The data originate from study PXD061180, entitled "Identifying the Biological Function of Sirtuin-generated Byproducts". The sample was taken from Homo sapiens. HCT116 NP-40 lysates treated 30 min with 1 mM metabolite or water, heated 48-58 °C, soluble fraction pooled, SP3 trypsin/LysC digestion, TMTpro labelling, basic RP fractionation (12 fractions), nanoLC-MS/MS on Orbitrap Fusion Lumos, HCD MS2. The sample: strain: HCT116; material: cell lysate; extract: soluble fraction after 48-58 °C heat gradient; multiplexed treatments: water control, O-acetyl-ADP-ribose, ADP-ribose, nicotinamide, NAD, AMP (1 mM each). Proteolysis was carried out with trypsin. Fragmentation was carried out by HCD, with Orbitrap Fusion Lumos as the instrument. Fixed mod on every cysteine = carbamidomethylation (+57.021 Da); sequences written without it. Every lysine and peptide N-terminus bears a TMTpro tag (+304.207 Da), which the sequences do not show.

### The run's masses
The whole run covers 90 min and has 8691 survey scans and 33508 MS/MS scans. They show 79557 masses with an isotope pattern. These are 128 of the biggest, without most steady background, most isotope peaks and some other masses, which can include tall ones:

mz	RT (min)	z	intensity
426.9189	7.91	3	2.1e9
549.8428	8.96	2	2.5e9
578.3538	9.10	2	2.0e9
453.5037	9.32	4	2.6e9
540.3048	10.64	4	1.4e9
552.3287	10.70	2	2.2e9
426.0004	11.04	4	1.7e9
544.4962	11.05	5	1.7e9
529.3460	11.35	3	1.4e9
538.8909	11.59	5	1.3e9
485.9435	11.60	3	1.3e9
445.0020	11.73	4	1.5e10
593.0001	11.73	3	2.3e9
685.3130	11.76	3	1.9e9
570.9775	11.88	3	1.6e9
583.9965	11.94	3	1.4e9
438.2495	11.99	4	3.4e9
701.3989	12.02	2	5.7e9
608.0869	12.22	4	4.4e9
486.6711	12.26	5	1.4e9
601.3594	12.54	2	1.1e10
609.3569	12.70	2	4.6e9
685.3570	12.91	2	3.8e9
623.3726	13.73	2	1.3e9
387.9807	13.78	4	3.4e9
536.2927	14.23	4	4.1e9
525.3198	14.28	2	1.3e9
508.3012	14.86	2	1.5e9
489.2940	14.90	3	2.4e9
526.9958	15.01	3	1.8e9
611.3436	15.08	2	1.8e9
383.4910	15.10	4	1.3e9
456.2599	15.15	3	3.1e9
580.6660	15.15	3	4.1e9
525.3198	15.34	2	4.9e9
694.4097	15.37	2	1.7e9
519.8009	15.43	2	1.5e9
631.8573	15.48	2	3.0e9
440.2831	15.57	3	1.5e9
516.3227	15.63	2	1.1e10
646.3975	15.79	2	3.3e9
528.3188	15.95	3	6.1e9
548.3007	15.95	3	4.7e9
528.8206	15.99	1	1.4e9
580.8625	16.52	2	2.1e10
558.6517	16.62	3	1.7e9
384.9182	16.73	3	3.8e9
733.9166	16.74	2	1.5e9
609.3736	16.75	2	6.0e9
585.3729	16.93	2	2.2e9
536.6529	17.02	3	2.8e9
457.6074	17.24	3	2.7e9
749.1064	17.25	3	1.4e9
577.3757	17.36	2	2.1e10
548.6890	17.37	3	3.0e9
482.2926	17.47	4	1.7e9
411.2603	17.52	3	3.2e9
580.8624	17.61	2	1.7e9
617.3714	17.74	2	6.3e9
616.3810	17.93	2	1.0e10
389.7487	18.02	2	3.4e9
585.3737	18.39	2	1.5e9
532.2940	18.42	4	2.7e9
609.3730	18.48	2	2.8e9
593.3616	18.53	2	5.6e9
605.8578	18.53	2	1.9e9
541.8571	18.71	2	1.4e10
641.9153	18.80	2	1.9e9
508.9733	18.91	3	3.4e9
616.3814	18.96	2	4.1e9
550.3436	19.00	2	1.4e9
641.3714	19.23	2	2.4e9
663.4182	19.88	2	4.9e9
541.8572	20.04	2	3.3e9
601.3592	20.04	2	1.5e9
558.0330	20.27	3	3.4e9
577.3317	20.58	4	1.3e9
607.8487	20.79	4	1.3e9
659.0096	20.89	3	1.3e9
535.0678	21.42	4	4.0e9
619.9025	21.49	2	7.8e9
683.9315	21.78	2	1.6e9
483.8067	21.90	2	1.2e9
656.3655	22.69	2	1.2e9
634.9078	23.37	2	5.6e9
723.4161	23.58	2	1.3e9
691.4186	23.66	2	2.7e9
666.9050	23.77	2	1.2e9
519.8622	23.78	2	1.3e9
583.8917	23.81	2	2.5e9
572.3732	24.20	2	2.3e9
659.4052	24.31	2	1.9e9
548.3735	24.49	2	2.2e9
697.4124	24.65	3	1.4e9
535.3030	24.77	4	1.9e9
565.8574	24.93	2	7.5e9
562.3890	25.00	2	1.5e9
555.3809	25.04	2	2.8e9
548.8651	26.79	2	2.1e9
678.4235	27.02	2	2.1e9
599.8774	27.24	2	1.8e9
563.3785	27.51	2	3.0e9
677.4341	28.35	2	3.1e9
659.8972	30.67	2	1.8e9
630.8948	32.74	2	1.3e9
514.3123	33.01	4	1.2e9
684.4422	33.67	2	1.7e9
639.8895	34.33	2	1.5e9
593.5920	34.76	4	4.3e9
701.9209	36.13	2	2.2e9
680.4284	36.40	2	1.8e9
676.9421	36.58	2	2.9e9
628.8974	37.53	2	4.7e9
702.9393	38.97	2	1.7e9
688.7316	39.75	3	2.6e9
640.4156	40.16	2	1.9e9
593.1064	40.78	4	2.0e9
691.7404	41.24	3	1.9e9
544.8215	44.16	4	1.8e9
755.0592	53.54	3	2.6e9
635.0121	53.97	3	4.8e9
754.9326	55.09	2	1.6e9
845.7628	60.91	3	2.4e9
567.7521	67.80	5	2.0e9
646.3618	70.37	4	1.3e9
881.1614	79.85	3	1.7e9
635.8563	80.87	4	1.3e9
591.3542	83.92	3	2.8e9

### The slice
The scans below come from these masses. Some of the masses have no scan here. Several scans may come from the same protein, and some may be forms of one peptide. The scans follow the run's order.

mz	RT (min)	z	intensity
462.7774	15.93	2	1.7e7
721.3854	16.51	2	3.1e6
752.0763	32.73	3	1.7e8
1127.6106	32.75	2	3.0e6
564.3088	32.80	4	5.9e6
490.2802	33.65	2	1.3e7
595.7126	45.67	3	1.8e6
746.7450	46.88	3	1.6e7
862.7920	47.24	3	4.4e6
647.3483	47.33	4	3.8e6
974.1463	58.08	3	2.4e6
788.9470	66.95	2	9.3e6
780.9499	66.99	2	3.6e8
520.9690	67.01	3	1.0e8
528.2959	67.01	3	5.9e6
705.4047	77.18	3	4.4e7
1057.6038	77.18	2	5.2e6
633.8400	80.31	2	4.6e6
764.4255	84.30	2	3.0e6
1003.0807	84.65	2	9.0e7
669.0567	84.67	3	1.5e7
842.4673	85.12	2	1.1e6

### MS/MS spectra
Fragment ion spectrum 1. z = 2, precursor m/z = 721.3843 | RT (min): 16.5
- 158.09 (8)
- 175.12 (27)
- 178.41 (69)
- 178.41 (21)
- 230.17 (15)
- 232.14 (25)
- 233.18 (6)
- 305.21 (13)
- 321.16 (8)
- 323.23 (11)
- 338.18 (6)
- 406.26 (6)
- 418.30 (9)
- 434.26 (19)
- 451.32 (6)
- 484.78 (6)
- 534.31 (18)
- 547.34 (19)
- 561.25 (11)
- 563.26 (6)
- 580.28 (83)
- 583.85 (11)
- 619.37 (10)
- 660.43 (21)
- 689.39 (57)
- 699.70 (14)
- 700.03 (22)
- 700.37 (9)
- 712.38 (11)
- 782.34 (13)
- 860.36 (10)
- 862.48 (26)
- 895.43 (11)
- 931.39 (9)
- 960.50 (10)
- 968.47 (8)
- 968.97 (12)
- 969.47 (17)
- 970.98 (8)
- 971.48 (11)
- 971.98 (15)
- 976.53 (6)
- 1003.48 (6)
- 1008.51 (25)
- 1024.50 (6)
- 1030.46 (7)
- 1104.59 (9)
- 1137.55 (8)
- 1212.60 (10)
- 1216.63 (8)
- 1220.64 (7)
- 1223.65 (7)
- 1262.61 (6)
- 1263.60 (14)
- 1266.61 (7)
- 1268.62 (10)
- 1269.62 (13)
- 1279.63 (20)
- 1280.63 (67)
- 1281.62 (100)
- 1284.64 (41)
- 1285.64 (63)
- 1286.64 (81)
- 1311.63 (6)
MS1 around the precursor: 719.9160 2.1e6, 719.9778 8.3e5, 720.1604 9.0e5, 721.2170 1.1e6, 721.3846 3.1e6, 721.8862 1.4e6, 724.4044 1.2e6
Best hit: ELISDNQYR, probability 99%
Protein: DNA replication licensing factor MCM3 (MCM3, P25205)
Peaks accounted for:
580.28 → y4
175.12 → y1
862.48 → b5
1008.51 → y8
660.43 → b3
547.34 → b2
434.26 → b1
782.34 → y6
305.21 → intact tag
712.38 → prec-H2O 2+
895.43 → y7
1104.59 → b7
158.09 → y1-NH3
321.16 → y2-NH3
976.53 → b6
406.26 → a1
563.26 → y4-NH3
338.18 → y2

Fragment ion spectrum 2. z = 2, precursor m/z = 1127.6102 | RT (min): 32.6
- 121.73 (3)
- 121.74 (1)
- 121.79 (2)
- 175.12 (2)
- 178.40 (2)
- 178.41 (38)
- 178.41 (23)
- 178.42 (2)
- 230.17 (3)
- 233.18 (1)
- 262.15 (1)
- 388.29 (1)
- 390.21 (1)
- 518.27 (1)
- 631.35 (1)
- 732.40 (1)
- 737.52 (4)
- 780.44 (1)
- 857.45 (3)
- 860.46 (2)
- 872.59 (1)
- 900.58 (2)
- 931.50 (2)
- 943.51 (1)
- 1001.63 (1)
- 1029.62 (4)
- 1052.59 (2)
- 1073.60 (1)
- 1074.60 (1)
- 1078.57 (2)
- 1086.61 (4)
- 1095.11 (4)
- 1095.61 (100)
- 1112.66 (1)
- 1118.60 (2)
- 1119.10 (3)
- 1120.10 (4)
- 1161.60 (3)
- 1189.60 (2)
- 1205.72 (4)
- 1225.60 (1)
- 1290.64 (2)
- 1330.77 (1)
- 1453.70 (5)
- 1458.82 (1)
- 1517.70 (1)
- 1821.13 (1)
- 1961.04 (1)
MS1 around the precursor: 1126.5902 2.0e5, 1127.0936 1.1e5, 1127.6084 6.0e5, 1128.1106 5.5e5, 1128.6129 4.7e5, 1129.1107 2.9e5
Best hit: KYEM[Oxidation]FAQTLQQSR, probability 90%
Protein: Transitional endoplasmic reticulum ATPase (VCP, P55072)
Peaks accounted for:
1095.61 → prec-CH4SO 2+
1453.70 → y12-CH4SO
737.52 → b1
1029.62 → b3
1119.10 → prec-NH3 2+
1161.60 → y10-CH4SO
1290.64 → y11-CH4SO
175.12 → y1
1078.57 → y9
931.50 → y8
900.58 → b2
860.46 → y7
1118.60 → prec-H2O 2+
732.40 → y6
1330.77 → b6-CH4SO
1458.82 → b7-CH4SO
518.27 → y4
1517.70 → y12
1112.66 → b4-CH4SO
1001.63 → a3
390.21 → y3
872.59 → a2
631.35 → y5
262.15 → y2
1225.60 → y10

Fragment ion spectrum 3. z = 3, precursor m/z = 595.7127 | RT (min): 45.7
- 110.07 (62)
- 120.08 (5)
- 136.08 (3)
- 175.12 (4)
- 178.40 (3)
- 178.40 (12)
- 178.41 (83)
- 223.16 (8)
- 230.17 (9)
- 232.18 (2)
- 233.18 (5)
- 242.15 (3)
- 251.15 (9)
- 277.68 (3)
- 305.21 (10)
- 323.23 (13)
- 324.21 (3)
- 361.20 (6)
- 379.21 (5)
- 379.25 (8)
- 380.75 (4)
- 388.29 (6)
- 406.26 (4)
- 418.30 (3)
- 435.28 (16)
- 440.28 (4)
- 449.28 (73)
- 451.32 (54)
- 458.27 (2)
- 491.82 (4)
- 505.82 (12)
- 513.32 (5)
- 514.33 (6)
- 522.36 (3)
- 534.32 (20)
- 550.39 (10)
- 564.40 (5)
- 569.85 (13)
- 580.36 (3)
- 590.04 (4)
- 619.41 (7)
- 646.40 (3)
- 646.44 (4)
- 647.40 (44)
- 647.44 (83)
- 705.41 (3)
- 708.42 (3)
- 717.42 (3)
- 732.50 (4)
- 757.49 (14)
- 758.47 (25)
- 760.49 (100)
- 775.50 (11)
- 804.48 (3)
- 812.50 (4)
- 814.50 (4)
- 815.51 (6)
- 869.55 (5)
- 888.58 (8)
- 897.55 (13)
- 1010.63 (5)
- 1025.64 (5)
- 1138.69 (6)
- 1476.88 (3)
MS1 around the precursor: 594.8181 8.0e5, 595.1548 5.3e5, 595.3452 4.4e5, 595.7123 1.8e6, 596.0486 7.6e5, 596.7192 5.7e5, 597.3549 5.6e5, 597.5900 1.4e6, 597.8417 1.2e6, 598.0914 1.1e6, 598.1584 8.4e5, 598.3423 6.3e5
Best hit: TQILHIQPVK, probability 99%
Protein: tRNA wybutosine-synthesizing protein 2 homolog (TRMT12, Q53H54)
Peaks accounted for:
760.49 → b4
647.44 → y3
449.28 → b5 2+
110.07 → imm. H
451.32 → y1
647.40 → b3
758.47 → y4-NH3
534.32 → b2
757.49 → y4-H2O
897.55 → b5
569.85 → b7 2+
505.82 → b6 2+
775.50 → y4
550.39 → y2
305.21 → intact tag
251.15 → LH internal
223.16 → LH-CO internal
888.58 → y5
619.41 → a3
1138.69 → b7
379.21 → HIQ internal
869.55 → a5
1010.63 → b6
513.32 → y6 2+
1025.64 → y6
732.50 → a4
406.26 → b1
590.04 → prec-NH3 3+
242.15 → QI internal

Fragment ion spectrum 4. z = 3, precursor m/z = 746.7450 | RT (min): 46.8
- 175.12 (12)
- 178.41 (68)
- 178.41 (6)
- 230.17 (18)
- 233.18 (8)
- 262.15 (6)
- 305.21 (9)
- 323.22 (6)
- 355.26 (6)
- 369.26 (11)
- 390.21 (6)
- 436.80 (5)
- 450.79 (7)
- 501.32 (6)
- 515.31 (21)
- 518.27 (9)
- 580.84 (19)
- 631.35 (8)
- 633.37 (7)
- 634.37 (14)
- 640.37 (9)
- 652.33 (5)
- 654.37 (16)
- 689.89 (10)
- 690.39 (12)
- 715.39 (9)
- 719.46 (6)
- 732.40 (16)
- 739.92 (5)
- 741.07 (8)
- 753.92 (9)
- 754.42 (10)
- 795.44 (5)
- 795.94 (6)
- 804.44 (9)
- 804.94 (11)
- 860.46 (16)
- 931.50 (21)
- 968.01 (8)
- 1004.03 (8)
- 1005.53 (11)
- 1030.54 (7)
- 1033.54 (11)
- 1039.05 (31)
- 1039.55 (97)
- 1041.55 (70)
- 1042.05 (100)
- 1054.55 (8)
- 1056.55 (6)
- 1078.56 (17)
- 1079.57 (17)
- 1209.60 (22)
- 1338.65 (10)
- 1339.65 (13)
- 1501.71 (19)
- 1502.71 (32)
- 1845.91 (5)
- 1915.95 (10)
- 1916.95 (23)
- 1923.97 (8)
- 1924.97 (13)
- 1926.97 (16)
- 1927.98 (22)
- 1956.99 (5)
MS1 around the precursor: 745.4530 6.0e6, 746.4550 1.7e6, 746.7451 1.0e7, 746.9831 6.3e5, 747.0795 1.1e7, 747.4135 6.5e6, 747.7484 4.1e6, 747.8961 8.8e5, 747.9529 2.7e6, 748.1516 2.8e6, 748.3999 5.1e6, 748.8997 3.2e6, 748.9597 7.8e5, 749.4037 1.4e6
Compared with scan 2, this peptide measures about 15.99 Da lighter. Recurring here: that scan's y2, y3, y4, y5, y6, y7, y8 and y9. Moved by the same mass: scan 2's y10 to 1209.60, y12 to 1501.71.
Best hit: KYEMFAQTLQQSR, probability 99%
Protein: Transitional endoplasmic reticulum ATPase (VCP, P55072)
Peaks accounted for:
1502.71 → y12 isotope
1209.60 → y10
515.31 → b3 2+
931.50 → y8
1501.71 → y12
580.84 → b4 2+
1079.57 → y9 isotope
1078.56 → y9
654.37 → b5 2+
732.40 → y6
860.46 → y7
1339.65 → y11 isotope
175.12 → y1
690.39 → b6 2+ isotope
804.94 → b8 2+ isotope
369.26 → b1 2+
689.89 → b6 2+
1338.65 → y11
754.42 → b7 2+ isotope
804.44 → b8 2+
753.92 → b7 2+
305.21 → intact tag
518.27 → y4
631.35 → y5
741.07 → prec-NH3 3+
450.79 → b2 2+
262.15 → y2
795.94 → b8-H2O 2+ isotope
390.21 → y3
795.44 → b8-H2O 2+

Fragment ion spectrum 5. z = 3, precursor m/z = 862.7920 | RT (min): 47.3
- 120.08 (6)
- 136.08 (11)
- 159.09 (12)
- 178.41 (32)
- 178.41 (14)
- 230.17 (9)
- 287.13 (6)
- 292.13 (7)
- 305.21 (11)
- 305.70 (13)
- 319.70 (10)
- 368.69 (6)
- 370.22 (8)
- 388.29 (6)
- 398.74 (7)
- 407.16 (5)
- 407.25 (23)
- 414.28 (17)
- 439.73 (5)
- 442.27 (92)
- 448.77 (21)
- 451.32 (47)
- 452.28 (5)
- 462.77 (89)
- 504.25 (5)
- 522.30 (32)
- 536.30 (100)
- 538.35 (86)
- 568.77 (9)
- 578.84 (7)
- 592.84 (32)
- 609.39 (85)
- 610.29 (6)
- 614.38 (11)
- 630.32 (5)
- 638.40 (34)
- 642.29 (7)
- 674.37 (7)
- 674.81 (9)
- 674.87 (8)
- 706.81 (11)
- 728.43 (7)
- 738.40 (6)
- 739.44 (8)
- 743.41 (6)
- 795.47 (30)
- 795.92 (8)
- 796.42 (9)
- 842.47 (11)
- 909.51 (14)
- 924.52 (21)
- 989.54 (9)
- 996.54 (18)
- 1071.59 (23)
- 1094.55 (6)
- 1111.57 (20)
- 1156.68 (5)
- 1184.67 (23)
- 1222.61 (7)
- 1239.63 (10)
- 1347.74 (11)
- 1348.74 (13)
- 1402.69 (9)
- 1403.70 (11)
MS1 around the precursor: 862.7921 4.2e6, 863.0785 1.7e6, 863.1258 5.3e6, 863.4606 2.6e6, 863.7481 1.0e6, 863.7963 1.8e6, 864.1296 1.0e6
Best hit: HPVTGQFLYQDSNWASK, probability 99%
Protein: Transferrin receptor protein 1 (TFRC, P02786)
Peaks accounted for:
536.30 → b7 2+
442.27 → b1
462.77 → b6 2+
538.35 → y2
609.39 → y3
451.32 → y1
638.40 → b3
592.84 → b8 2+
795.47 → y4
1184.67 → b8
1071.59 → b7
924.52 → b6
1111.57 → y7
996.54 → y6
414.28 → a1
909.51 → y5
1348.74 → b9 isotope
159.09 → imm. W
305.21 → intact tag
1347.74 → b9
136.08 → imm. Y
1403.70 → y9 isotope
1239.63 → y8
319.70 → b3 2+
796.42 → b11 2+ isotope
1402.69 → y9
674.87 → b9 2+ isotope
739.44 → b4
370.22 → b4 2+
795.92 → b11 2+
292.13 → YQ internal
1222.61 → y8-NH3
674.37 → b9 2+
398.74 → b5 2+
287.13 → TGQ internal
1094.55 → y7-NH3
120.08 → imm. F
738.40 → b10 2+
1156.68 → a8
407.16 → YQD internal
630.32 → PVTGQF internal

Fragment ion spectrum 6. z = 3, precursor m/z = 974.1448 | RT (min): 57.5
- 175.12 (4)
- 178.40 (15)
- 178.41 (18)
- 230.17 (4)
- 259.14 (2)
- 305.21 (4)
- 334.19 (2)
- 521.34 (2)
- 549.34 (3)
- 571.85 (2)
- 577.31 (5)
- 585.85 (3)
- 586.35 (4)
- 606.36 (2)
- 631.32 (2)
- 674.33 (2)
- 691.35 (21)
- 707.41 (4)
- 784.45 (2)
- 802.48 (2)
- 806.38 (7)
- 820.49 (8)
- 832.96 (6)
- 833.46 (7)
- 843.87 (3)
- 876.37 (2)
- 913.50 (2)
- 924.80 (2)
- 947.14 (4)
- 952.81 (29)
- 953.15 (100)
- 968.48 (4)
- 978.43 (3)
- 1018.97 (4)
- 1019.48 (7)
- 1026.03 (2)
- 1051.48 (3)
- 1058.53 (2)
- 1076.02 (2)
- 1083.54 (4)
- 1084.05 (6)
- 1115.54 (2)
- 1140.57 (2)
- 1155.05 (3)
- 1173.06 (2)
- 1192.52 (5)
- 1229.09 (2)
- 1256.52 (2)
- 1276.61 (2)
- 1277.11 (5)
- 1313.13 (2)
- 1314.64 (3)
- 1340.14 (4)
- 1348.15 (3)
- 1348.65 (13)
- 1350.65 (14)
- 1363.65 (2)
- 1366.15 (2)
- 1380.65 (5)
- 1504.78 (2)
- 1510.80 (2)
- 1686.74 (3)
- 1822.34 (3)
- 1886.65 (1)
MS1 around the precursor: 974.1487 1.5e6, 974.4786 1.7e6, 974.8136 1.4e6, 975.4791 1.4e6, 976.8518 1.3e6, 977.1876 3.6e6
Best hit: PFGTLPPRPPGQDTSM[Oxidation]DDNPFGTR, probability 90%
Protein: Liprin-beta-1 (PPFIBP1, Q86W92)
Peaks accounted for:
952.81 → prec-CH4SO 3+
691.35 → y6
820.49 → b5
806.38 → y7
833.46 → b13 2+ isotope
832.96 → b13 2+
1192.52 → y11-CH4SO
577.31 → y5
175.12 → y1
707.41 → b4
305.21 → intact tag
968.48 → prec-NH3 3+
586.35 → b8 2+ isotope
549.34 → b2
585.85 → b8 2+
1686.74 → y16-CH4SO
1256.52 → y11
521.34 → a2
606.36 → b3
1115.54 → b18 2+
674.33 → y6-NH3
802.48 → b5-H2O
259.14 → y2-NH3

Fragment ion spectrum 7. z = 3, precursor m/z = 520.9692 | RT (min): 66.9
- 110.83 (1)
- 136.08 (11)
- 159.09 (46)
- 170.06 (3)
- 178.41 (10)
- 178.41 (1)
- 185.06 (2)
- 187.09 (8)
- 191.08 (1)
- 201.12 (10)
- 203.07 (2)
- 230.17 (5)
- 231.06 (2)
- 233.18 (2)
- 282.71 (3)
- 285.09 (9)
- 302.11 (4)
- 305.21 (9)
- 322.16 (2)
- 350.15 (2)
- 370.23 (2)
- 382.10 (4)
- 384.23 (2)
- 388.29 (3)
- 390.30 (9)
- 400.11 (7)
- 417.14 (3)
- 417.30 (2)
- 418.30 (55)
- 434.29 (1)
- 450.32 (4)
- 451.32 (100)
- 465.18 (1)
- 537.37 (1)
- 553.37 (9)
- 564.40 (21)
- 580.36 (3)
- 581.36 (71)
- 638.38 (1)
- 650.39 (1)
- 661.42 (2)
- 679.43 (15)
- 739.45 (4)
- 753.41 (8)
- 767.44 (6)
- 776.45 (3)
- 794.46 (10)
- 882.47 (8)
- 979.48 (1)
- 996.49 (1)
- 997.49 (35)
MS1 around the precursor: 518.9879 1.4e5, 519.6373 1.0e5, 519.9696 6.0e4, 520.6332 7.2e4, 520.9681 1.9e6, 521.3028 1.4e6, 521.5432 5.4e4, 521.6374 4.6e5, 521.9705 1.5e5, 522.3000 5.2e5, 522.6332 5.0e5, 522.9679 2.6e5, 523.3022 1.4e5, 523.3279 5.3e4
Best hit: LYWDDLK, probability 99%
Protein: Transferrin receptor protein 1 (TFRC, P02786)
Peaks accounted for:
451.32 → y1
581.36 → b2
418.30 → b1
159.09 → imm. W
997.49 → b5
564.40 → y2
679.43 → y3
136.08 → imm. Y
794.46 → y4
553.37 → a2
305.21 → intact tag
390.30 → a1
882.47 → b4
767.44 → b3
302.11 → WD internal
739.45 → a3
417.14 → WDD internal
776.45 → y4-H2O
282.71 → y2 2+
661.42 → y3-H2O
231.06 → DD internal
350.15 → YW internal
322.16 → YW-CO internal
203.07 → DD-CO internal
979.48 → b5-H2O
465.18 → YWD internal
434.29 → y1-NH3

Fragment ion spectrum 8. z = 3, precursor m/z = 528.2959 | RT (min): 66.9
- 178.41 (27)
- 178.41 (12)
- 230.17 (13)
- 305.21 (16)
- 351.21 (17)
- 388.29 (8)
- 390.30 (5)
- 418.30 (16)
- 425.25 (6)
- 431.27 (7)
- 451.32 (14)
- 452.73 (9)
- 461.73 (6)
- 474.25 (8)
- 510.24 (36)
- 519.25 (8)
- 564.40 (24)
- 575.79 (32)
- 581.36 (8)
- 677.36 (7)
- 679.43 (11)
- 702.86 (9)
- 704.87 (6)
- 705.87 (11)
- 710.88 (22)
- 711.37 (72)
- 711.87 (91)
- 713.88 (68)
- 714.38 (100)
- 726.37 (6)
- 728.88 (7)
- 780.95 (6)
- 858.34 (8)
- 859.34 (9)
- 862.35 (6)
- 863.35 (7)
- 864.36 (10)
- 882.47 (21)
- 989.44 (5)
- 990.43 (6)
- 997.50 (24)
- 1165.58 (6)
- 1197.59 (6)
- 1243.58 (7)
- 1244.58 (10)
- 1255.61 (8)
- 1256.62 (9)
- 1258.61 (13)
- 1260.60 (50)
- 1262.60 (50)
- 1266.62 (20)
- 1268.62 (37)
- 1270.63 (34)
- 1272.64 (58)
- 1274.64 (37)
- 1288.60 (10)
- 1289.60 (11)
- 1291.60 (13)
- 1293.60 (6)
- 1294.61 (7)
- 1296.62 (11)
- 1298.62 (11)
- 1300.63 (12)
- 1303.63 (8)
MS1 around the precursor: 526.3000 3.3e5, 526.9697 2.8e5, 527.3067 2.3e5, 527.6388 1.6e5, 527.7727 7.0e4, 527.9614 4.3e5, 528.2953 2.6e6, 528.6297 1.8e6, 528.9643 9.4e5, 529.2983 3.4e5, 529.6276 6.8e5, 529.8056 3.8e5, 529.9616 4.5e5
Best hit: LYWDDLK plus a sodium ion in place of a proton (+21.982 Da), site not determined, probability 40%
Protein: Transferrin receptor protein 1 (TFRC, P02786), if the peptide is right
Peaks accounted for:
564.40 → y2
882.47 → b4
351.21 → y3 2+
418.30 → b1
305.21 → intact tag
451.32 → y1
581.36 → b2
1165.58 → y6
390.30 → a1

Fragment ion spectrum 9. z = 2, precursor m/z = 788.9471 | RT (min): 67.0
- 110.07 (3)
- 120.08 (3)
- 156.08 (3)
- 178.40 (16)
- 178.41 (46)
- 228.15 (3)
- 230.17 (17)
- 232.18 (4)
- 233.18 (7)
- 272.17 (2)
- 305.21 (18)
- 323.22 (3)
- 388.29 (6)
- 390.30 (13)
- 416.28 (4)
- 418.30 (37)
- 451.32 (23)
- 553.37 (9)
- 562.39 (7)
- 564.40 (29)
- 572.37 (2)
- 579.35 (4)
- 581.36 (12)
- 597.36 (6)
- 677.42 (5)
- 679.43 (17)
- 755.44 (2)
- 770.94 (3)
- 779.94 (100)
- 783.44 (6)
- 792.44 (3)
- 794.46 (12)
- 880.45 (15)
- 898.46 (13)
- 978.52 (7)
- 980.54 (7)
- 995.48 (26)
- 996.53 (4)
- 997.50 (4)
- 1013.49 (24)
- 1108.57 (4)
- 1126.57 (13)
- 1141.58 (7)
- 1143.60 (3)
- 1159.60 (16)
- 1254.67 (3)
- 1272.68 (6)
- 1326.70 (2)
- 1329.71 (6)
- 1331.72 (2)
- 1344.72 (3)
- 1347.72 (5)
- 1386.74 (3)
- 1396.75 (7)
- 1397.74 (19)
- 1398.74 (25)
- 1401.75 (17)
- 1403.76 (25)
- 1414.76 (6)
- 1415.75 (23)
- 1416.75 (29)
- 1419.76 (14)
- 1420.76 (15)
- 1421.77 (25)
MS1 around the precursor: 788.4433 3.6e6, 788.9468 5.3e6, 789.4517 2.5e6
Against scan 7, the neutral mass is about 15.99 Da heavier. Recurring here: scan 7's b1, b2, y1, y2, y3 and y4. Moved by the same mass: that scan's b3 to 783.44, b4 to 898.46, b5 to 1013.49.
Best hit: LYW[Oxidation]DDLK, probability 75%
Protein: Transferrin receptor protein 1 (TFRC, P02786), if the peptide is right
Peaks accounted for:
779.94 → prec-H2O 2+
418.30 → b1
564.40 → y2
995.48 → b5-H2O
1013.49 → b5
451.32 → y1
305.21 → intact tag
679.43 → y3
1159.60 → y6
880.45 → b4-H2O
898.46 → b4
1126.57 → b6
390.30 → a1
794.46 → y4
581.36 → b2
553.37 → a2
978.52 → y5-H2O
1141.58 → y6-H2O
783.44 → b3
1108.57 → b6-H2O
996.53 → y5
755.44 → a3

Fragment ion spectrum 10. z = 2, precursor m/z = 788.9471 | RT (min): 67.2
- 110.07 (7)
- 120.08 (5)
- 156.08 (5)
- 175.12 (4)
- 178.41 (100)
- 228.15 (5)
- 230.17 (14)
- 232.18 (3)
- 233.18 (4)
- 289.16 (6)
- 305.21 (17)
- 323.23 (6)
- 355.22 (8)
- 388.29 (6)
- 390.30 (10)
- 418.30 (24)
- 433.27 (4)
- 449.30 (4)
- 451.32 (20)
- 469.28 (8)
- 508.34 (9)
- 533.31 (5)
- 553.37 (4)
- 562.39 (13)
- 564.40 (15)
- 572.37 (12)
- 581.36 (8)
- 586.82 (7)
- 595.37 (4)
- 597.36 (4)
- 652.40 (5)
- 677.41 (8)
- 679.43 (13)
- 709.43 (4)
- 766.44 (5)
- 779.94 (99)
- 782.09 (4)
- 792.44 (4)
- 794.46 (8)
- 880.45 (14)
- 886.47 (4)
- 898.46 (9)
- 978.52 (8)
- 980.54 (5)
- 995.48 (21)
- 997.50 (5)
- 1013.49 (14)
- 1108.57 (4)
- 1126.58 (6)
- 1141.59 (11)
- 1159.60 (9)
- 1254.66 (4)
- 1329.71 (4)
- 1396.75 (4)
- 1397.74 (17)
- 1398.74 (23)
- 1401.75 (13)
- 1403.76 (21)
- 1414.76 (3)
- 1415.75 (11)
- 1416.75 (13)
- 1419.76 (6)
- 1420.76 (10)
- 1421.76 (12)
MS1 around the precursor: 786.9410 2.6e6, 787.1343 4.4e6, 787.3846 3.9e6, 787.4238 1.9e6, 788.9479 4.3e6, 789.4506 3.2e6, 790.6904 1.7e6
Against scan 7, the neutral mass is about 15.99 Da heavier. Shared peaks include that scan's b1, b2, y1, y2, y3 and y4. Moved by the same mass: that scan's b4 to 898.46, b5 to 1013.49.
Best hit: LYW[Oxidation]DDLK, probability 70%
Protein: Transferrin receptor protein 1 (TFRC, P02786), if the peptide is right
Peaks accounted for:
779.94 → prec-H2O 2+
418.30 → b1
995.48 → b5-H2O
451.32 → y1
305.21 → intact tag
564.40 → y2
1013.49 → b5
880.45 → b4-H2O
679.43 → y3
1141.59 → y6-H2O
390.30 → a1
1159.60 → y6
898.46 → b4
978.52 → y5-H2O
581.36 → b2
794.46 → y4
1126.58 → b6
553.37 → a2
1108.57 → b6-H2O

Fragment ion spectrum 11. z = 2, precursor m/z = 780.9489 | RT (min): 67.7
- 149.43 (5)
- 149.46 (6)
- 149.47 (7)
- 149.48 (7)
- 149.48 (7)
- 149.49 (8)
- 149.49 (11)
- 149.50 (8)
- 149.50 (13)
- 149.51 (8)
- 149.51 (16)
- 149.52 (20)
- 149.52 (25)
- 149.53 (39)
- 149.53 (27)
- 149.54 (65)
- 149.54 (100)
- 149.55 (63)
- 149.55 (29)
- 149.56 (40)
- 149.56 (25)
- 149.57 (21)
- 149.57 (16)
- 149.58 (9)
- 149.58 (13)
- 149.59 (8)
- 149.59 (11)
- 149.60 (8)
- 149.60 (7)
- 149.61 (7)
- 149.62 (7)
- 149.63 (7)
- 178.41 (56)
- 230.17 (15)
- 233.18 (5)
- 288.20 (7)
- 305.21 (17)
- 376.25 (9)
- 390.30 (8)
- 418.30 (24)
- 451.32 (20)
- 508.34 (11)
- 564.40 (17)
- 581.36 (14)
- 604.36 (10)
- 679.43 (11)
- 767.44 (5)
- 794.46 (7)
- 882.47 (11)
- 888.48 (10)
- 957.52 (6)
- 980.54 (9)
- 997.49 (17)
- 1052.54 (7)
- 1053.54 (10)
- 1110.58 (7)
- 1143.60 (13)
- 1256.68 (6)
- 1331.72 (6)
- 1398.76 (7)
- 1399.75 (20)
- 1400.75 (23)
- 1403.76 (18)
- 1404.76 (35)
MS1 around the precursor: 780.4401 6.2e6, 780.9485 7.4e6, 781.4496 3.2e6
The same neutral mass as scan 7, in a different charge state. Shared peaks include that scan's b2, b3, b4, b5, y1, y2, y3 and y4.
Best hit: LYWDDLK, probability 99%
Protein: Transferrin receptor protein 1 (TFRC, P02786)
Peaks accounted for:
418.30 → b1
451.32 → y1
564.40 → y2
305.21 → intact tag
997.49 → b5
581.36 → b2
1143.60 → y6
679.43 → y3
882.47 → b4
980.54 → y5
390.30 → a1
1110.58 → b6
794.46 → y4
767.44 → b3

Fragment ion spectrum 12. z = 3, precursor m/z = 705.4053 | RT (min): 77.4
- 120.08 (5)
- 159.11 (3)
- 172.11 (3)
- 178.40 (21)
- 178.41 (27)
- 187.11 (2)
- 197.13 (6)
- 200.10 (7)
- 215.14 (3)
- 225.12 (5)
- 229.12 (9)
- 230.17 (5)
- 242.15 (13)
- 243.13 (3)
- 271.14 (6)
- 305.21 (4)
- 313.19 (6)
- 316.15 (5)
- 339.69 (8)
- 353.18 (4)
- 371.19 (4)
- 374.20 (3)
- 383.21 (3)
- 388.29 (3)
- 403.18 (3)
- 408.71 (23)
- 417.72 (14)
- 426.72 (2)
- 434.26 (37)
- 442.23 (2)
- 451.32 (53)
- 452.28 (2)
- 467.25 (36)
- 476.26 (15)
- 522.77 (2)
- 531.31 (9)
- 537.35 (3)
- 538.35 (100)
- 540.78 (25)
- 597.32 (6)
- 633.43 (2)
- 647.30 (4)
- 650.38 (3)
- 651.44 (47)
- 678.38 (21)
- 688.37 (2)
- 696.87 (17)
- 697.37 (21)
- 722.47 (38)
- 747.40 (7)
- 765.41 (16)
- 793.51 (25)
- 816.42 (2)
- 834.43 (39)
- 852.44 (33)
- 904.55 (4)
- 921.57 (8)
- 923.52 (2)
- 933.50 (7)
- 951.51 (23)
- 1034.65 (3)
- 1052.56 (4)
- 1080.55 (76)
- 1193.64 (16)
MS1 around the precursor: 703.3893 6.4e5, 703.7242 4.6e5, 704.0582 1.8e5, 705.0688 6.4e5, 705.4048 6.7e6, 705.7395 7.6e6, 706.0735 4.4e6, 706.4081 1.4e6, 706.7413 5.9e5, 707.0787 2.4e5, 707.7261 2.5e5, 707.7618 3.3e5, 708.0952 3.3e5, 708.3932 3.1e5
Best hit: EPFSSVEIQAALSK, probability 99%
Protein: DNA replication licensing factor MCM3 (MCM3, P25205)
Peaks accounted for:
538.35 → y2
1080.55 → b7
451.32 → y1
651.44 → y3
834.43 → b5-H2O
722.47 → y4
434.26 → b1
852.44 → b5
793.51 → y5
951.51 → b6
678.38 → b3
1193.64 → b8
765.41 → b4
242.15 → IQ internal
531.31 → b2
229.12 → VE internal
921.57 → y6
933.50 → b6-H2O
200.10 → QA internal
747.40 → b4-H2O
271.14 → QAA internal
313.19 → IQA internal
120.08 → imm. F
316.15 → SVE internal
225.12 → EI-H2O internal
353.18 → EIQ-H2O internal
305.21 → intact tag
371.19 → EIQ internal
904.55 → y6-NH3
647.30 → PFSSVE internal
1052.56 → a7
172.11 → QA-CO internal
215.14 → EI-CO internal
159.11 → SV-CO internal
650.38 → a3
403.18 → SSVE internal
1034.65 → y7
243.13 → EI internal
633.43 → y3-H2O
187.11 → SV internal
923.52 → a6
452.28 → y6-H2O 2+
442.23 → EIQA internal

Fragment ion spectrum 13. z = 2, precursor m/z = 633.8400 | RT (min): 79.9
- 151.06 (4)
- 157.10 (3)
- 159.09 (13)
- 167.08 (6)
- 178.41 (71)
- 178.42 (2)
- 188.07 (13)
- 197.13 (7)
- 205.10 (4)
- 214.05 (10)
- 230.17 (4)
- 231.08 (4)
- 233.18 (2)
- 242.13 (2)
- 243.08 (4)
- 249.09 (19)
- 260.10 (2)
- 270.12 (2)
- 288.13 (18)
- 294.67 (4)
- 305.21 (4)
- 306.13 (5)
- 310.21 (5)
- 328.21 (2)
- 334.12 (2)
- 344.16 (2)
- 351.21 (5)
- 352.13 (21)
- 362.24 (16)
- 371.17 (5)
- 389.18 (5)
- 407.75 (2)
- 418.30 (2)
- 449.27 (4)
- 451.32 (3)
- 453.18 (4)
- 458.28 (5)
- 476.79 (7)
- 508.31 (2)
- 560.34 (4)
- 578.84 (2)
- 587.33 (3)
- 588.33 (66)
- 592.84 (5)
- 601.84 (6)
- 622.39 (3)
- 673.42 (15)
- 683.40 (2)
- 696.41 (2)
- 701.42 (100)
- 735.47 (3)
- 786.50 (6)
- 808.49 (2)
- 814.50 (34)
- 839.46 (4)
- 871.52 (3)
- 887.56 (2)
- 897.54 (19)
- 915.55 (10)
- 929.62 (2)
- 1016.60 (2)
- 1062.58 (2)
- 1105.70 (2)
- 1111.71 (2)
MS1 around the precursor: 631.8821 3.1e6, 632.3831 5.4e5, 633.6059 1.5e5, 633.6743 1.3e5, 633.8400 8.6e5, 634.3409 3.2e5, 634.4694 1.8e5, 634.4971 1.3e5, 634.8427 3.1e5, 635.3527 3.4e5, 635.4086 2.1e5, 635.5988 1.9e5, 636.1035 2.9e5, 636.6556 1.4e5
Best hit: GPELLTM[Oxidation]W, probability 99%
Protein: Transitional endoplasmic reticulum ATPase (VCP, P55072)
Peaks accounted for:
701.42 → b4
588.33 → b3
814.50 → b5
352.13 → y2
897.54 → b6-H2O
249.09 → TM[Oxidation] internal
288.13 → y2-CH4SO
362.24 → b1
673.42 → a4
159.09 → imm. W
915.55 → b6
601.84 → prec-CH4SO 2+
786.50 → a5
389.18 → y3-CH4SO
205.10 → y1
560.34 → a3
305.21 → intact tag
453.18 → y3
231.08 → TM[Oxidation]-H2O internal
683.40 → b4-H2O
1062.58 → b7
334.12 → y2-H2O
887.56 → a6

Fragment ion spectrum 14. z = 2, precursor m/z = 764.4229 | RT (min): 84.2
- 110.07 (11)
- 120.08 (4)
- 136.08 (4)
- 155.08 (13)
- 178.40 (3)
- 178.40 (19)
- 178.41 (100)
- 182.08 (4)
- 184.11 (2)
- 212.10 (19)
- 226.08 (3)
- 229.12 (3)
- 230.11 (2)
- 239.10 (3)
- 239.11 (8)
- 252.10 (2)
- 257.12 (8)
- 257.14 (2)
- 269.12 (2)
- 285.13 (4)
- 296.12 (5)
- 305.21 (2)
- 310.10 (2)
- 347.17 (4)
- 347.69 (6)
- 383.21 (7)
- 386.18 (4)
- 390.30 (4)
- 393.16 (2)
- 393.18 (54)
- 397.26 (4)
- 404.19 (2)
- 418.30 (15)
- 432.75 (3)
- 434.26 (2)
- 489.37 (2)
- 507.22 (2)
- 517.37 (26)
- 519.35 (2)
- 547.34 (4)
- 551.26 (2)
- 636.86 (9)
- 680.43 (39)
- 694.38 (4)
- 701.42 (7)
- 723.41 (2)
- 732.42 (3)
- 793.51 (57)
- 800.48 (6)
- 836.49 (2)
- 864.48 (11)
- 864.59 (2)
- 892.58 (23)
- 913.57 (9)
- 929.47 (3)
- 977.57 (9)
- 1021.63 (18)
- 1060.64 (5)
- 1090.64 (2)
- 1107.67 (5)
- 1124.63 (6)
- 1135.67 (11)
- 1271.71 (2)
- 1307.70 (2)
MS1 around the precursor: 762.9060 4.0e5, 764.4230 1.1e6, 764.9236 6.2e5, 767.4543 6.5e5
Best hit: LVYLVENPGGY, probability 99%
Protein: Transferrin receptor protein 1 (TFRC, P02786)
Peaks accounted for:
793.51 → b4
393.18 → y4
680.43 → b3
517.37 → b2
892.58 → b5
212.10 → NP internal
1021.63 → b6
418.30 → b1
155.08 → PG internal
1135.67 → b7
296.12 → y3
1107.67 → a7
136.08 → imm. Y
182.08 → y1
390.30 → a1
239.10 → y2
229.12 → VE internal
489.37 → a2
305.21 → intact tag
507.22 → y5
269.12 → NPG internal
864.59 → a5
184.11 → NP-CO internal

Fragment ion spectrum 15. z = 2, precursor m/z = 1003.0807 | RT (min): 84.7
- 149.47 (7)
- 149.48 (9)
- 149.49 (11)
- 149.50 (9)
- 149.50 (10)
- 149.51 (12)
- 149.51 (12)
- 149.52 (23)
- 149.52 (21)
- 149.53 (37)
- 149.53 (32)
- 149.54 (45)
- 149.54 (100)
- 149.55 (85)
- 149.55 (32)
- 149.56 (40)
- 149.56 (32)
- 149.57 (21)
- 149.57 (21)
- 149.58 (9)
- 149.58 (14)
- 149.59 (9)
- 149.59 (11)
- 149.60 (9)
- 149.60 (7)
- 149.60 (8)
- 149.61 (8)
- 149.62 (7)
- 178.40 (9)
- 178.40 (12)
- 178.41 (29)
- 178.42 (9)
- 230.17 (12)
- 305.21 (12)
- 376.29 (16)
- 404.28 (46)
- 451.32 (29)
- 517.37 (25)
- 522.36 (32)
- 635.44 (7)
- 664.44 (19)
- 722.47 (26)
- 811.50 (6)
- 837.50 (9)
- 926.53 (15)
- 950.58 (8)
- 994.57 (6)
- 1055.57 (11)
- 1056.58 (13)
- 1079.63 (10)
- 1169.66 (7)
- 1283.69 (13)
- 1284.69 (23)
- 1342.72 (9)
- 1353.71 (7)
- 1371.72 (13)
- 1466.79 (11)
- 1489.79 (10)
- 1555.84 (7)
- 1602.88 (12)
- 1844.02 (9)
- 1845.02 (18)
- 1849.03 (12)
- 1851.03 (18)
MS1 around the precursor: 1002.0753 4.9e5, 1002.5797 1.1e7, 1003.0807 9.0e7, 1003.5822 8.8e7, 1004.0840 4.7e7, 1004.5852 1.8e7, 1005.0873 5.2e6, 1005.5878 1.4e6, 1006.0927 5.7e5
Best hit: VLFFDELDSIAK, probability 99%
Protein: Transitional endoplasmic reticulum ATPase (VCP, P55072)
Peaks accounted for:
404.28 → b1
522.36 → y2
451.32 → y1
722.47 → y4
517.37 → b2
664.44 → b3
376.29 → a1
926.53 → b5
1056.58 → b6 isotope
1283.69 → b8
305.21 → intact tag
1055.57 → b6
1079.63 → y7
837.50 → y5
950.58 → y6
635.44 → y3
811.50 → b4
994.57 → prec-NH3 2+

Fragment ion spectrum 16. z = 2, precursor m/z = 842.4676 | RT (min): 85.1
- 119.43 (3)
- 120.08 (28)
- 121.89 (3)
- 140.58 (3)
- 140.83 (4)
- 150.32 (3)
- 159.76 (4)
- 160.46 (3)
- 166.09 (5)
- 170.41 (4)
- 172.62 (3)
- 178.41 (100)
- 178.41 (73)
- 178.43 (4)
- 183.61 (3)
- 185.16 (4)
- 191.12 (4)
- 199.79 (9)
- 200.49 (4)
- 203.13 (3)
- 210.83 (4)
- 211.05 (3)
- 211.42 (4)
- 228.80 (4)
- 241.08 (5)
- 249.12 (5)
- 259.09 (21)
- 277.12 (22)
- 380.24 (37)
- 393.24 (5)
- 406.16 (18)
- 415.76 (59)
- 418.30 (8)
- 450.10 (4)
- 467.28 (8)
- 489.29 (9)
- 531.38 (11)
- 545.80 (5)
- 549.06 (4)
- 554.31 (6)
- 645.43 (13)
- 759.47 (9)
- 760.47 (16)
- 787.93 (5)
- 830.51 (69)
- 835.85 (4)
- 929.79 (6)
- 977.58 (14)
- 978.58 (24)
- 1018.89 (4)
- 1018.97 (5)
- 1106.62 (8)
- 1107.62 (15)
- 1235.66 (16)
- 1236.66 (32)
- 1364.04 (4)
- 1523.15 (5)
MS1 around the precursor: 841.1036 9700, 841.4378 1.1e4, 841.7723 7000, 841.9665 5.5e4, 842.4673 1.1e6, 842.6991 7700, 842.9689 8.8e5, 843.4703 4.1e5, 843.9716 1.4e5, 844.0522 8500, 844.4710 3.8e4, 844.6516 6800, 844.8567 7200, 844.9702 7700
Best hit: LLNNAFEELVAF, probability 99%
Protein: DNA replication licensing factor MCM3 (MCM3, P25205)
Peaks accounted for:
830.51 → b5
120.08 → imm. F
406.16 → FEE internal
1235.66 → b8
977.58 → b6
645.43 → b3
531.38 → b2
759.47 → b4
1106.62 → b7
418.30 → b1
166.09 → y1

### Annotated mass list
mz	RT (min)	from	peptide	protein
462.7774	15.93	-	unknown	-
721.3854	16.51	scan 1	ELISDNQYR	MCM3
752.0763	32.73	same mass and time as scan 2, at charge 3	KYEM[Oxidation]FAQTLQQSR	VCP
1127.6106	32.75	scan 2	KYEM[Oxidation]FAQTLQQSR	VCP
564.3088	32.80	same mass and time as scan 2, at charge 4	KYEM[Oxidation]FAQTLQQSR	VCP
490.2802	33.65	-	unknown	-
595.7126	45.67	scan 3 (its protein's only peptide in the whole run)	TQILHIQPVK	TRMT12 (rests on one peptide)
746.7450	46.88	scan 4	KYEMFAQTLQQSR	VCP
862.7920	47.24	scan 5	HPVTGQFLYQDSNWASK	TFRC
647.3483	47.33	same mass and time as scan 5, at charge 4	HPVTGQFLYQDSNWASK	TFRC
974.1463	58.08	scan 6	PFGTLPPRPPGQDTSM[Oxidation]DDNPFGTR	PPFIBP1
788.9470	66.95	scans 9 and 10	LYW[Oxidation]DDLK (uncertain)	TFRC, if the peptide is right
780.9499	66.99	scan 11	LYWDDLK	TFRC
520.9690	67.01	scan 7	LYWDDLK	TFRC
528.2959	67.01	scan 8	LYWDDLK with a sodium ion in place of a proton (+21.982 Da) (unlocalised) (only a guess)	TFRC, if the peptide is right
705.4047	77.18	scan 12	EPFSSVEIQAALSK	MCM3
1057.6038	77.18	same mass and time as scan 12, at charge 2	EPFSSVEIQAALSK	MCM3
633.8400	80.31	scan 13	GPELLTM[Oxidation]W	VCP
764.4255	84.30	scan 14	LVYLVENPGGY	TFRC
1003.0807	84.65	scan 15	VLFFDELDSIAK	VCP
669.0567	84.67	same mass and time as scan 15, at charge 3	VLFFDELDSIAK	VCP
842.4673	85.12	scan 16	LLNNAFEELVAF	MCM3

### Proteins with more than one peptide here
- Scans 1, 12 and 16: 3 peptides of DNA replication licensing factor MCM3 (MCM3, P25205). These scans cover residues 38-46, 65-76 and 778-791 of its 808 residues.
- Scans 2, 4, 13 and 15: 3 peptides of Transitional endoplasmic reticulum ATPase (VCP, P55072). These scans cover residues 544-551, 573-584 and 754-766 of its 806 residues.
- Scans 5, 7, 11 and 14: 3 peptides of Transferrin receptor protein 1 (TFRC, P02786). These scans cover residues 122-128, 209-219 and 515-531 of its 760 residues. Scans 8, 9 and 10 may belong here too.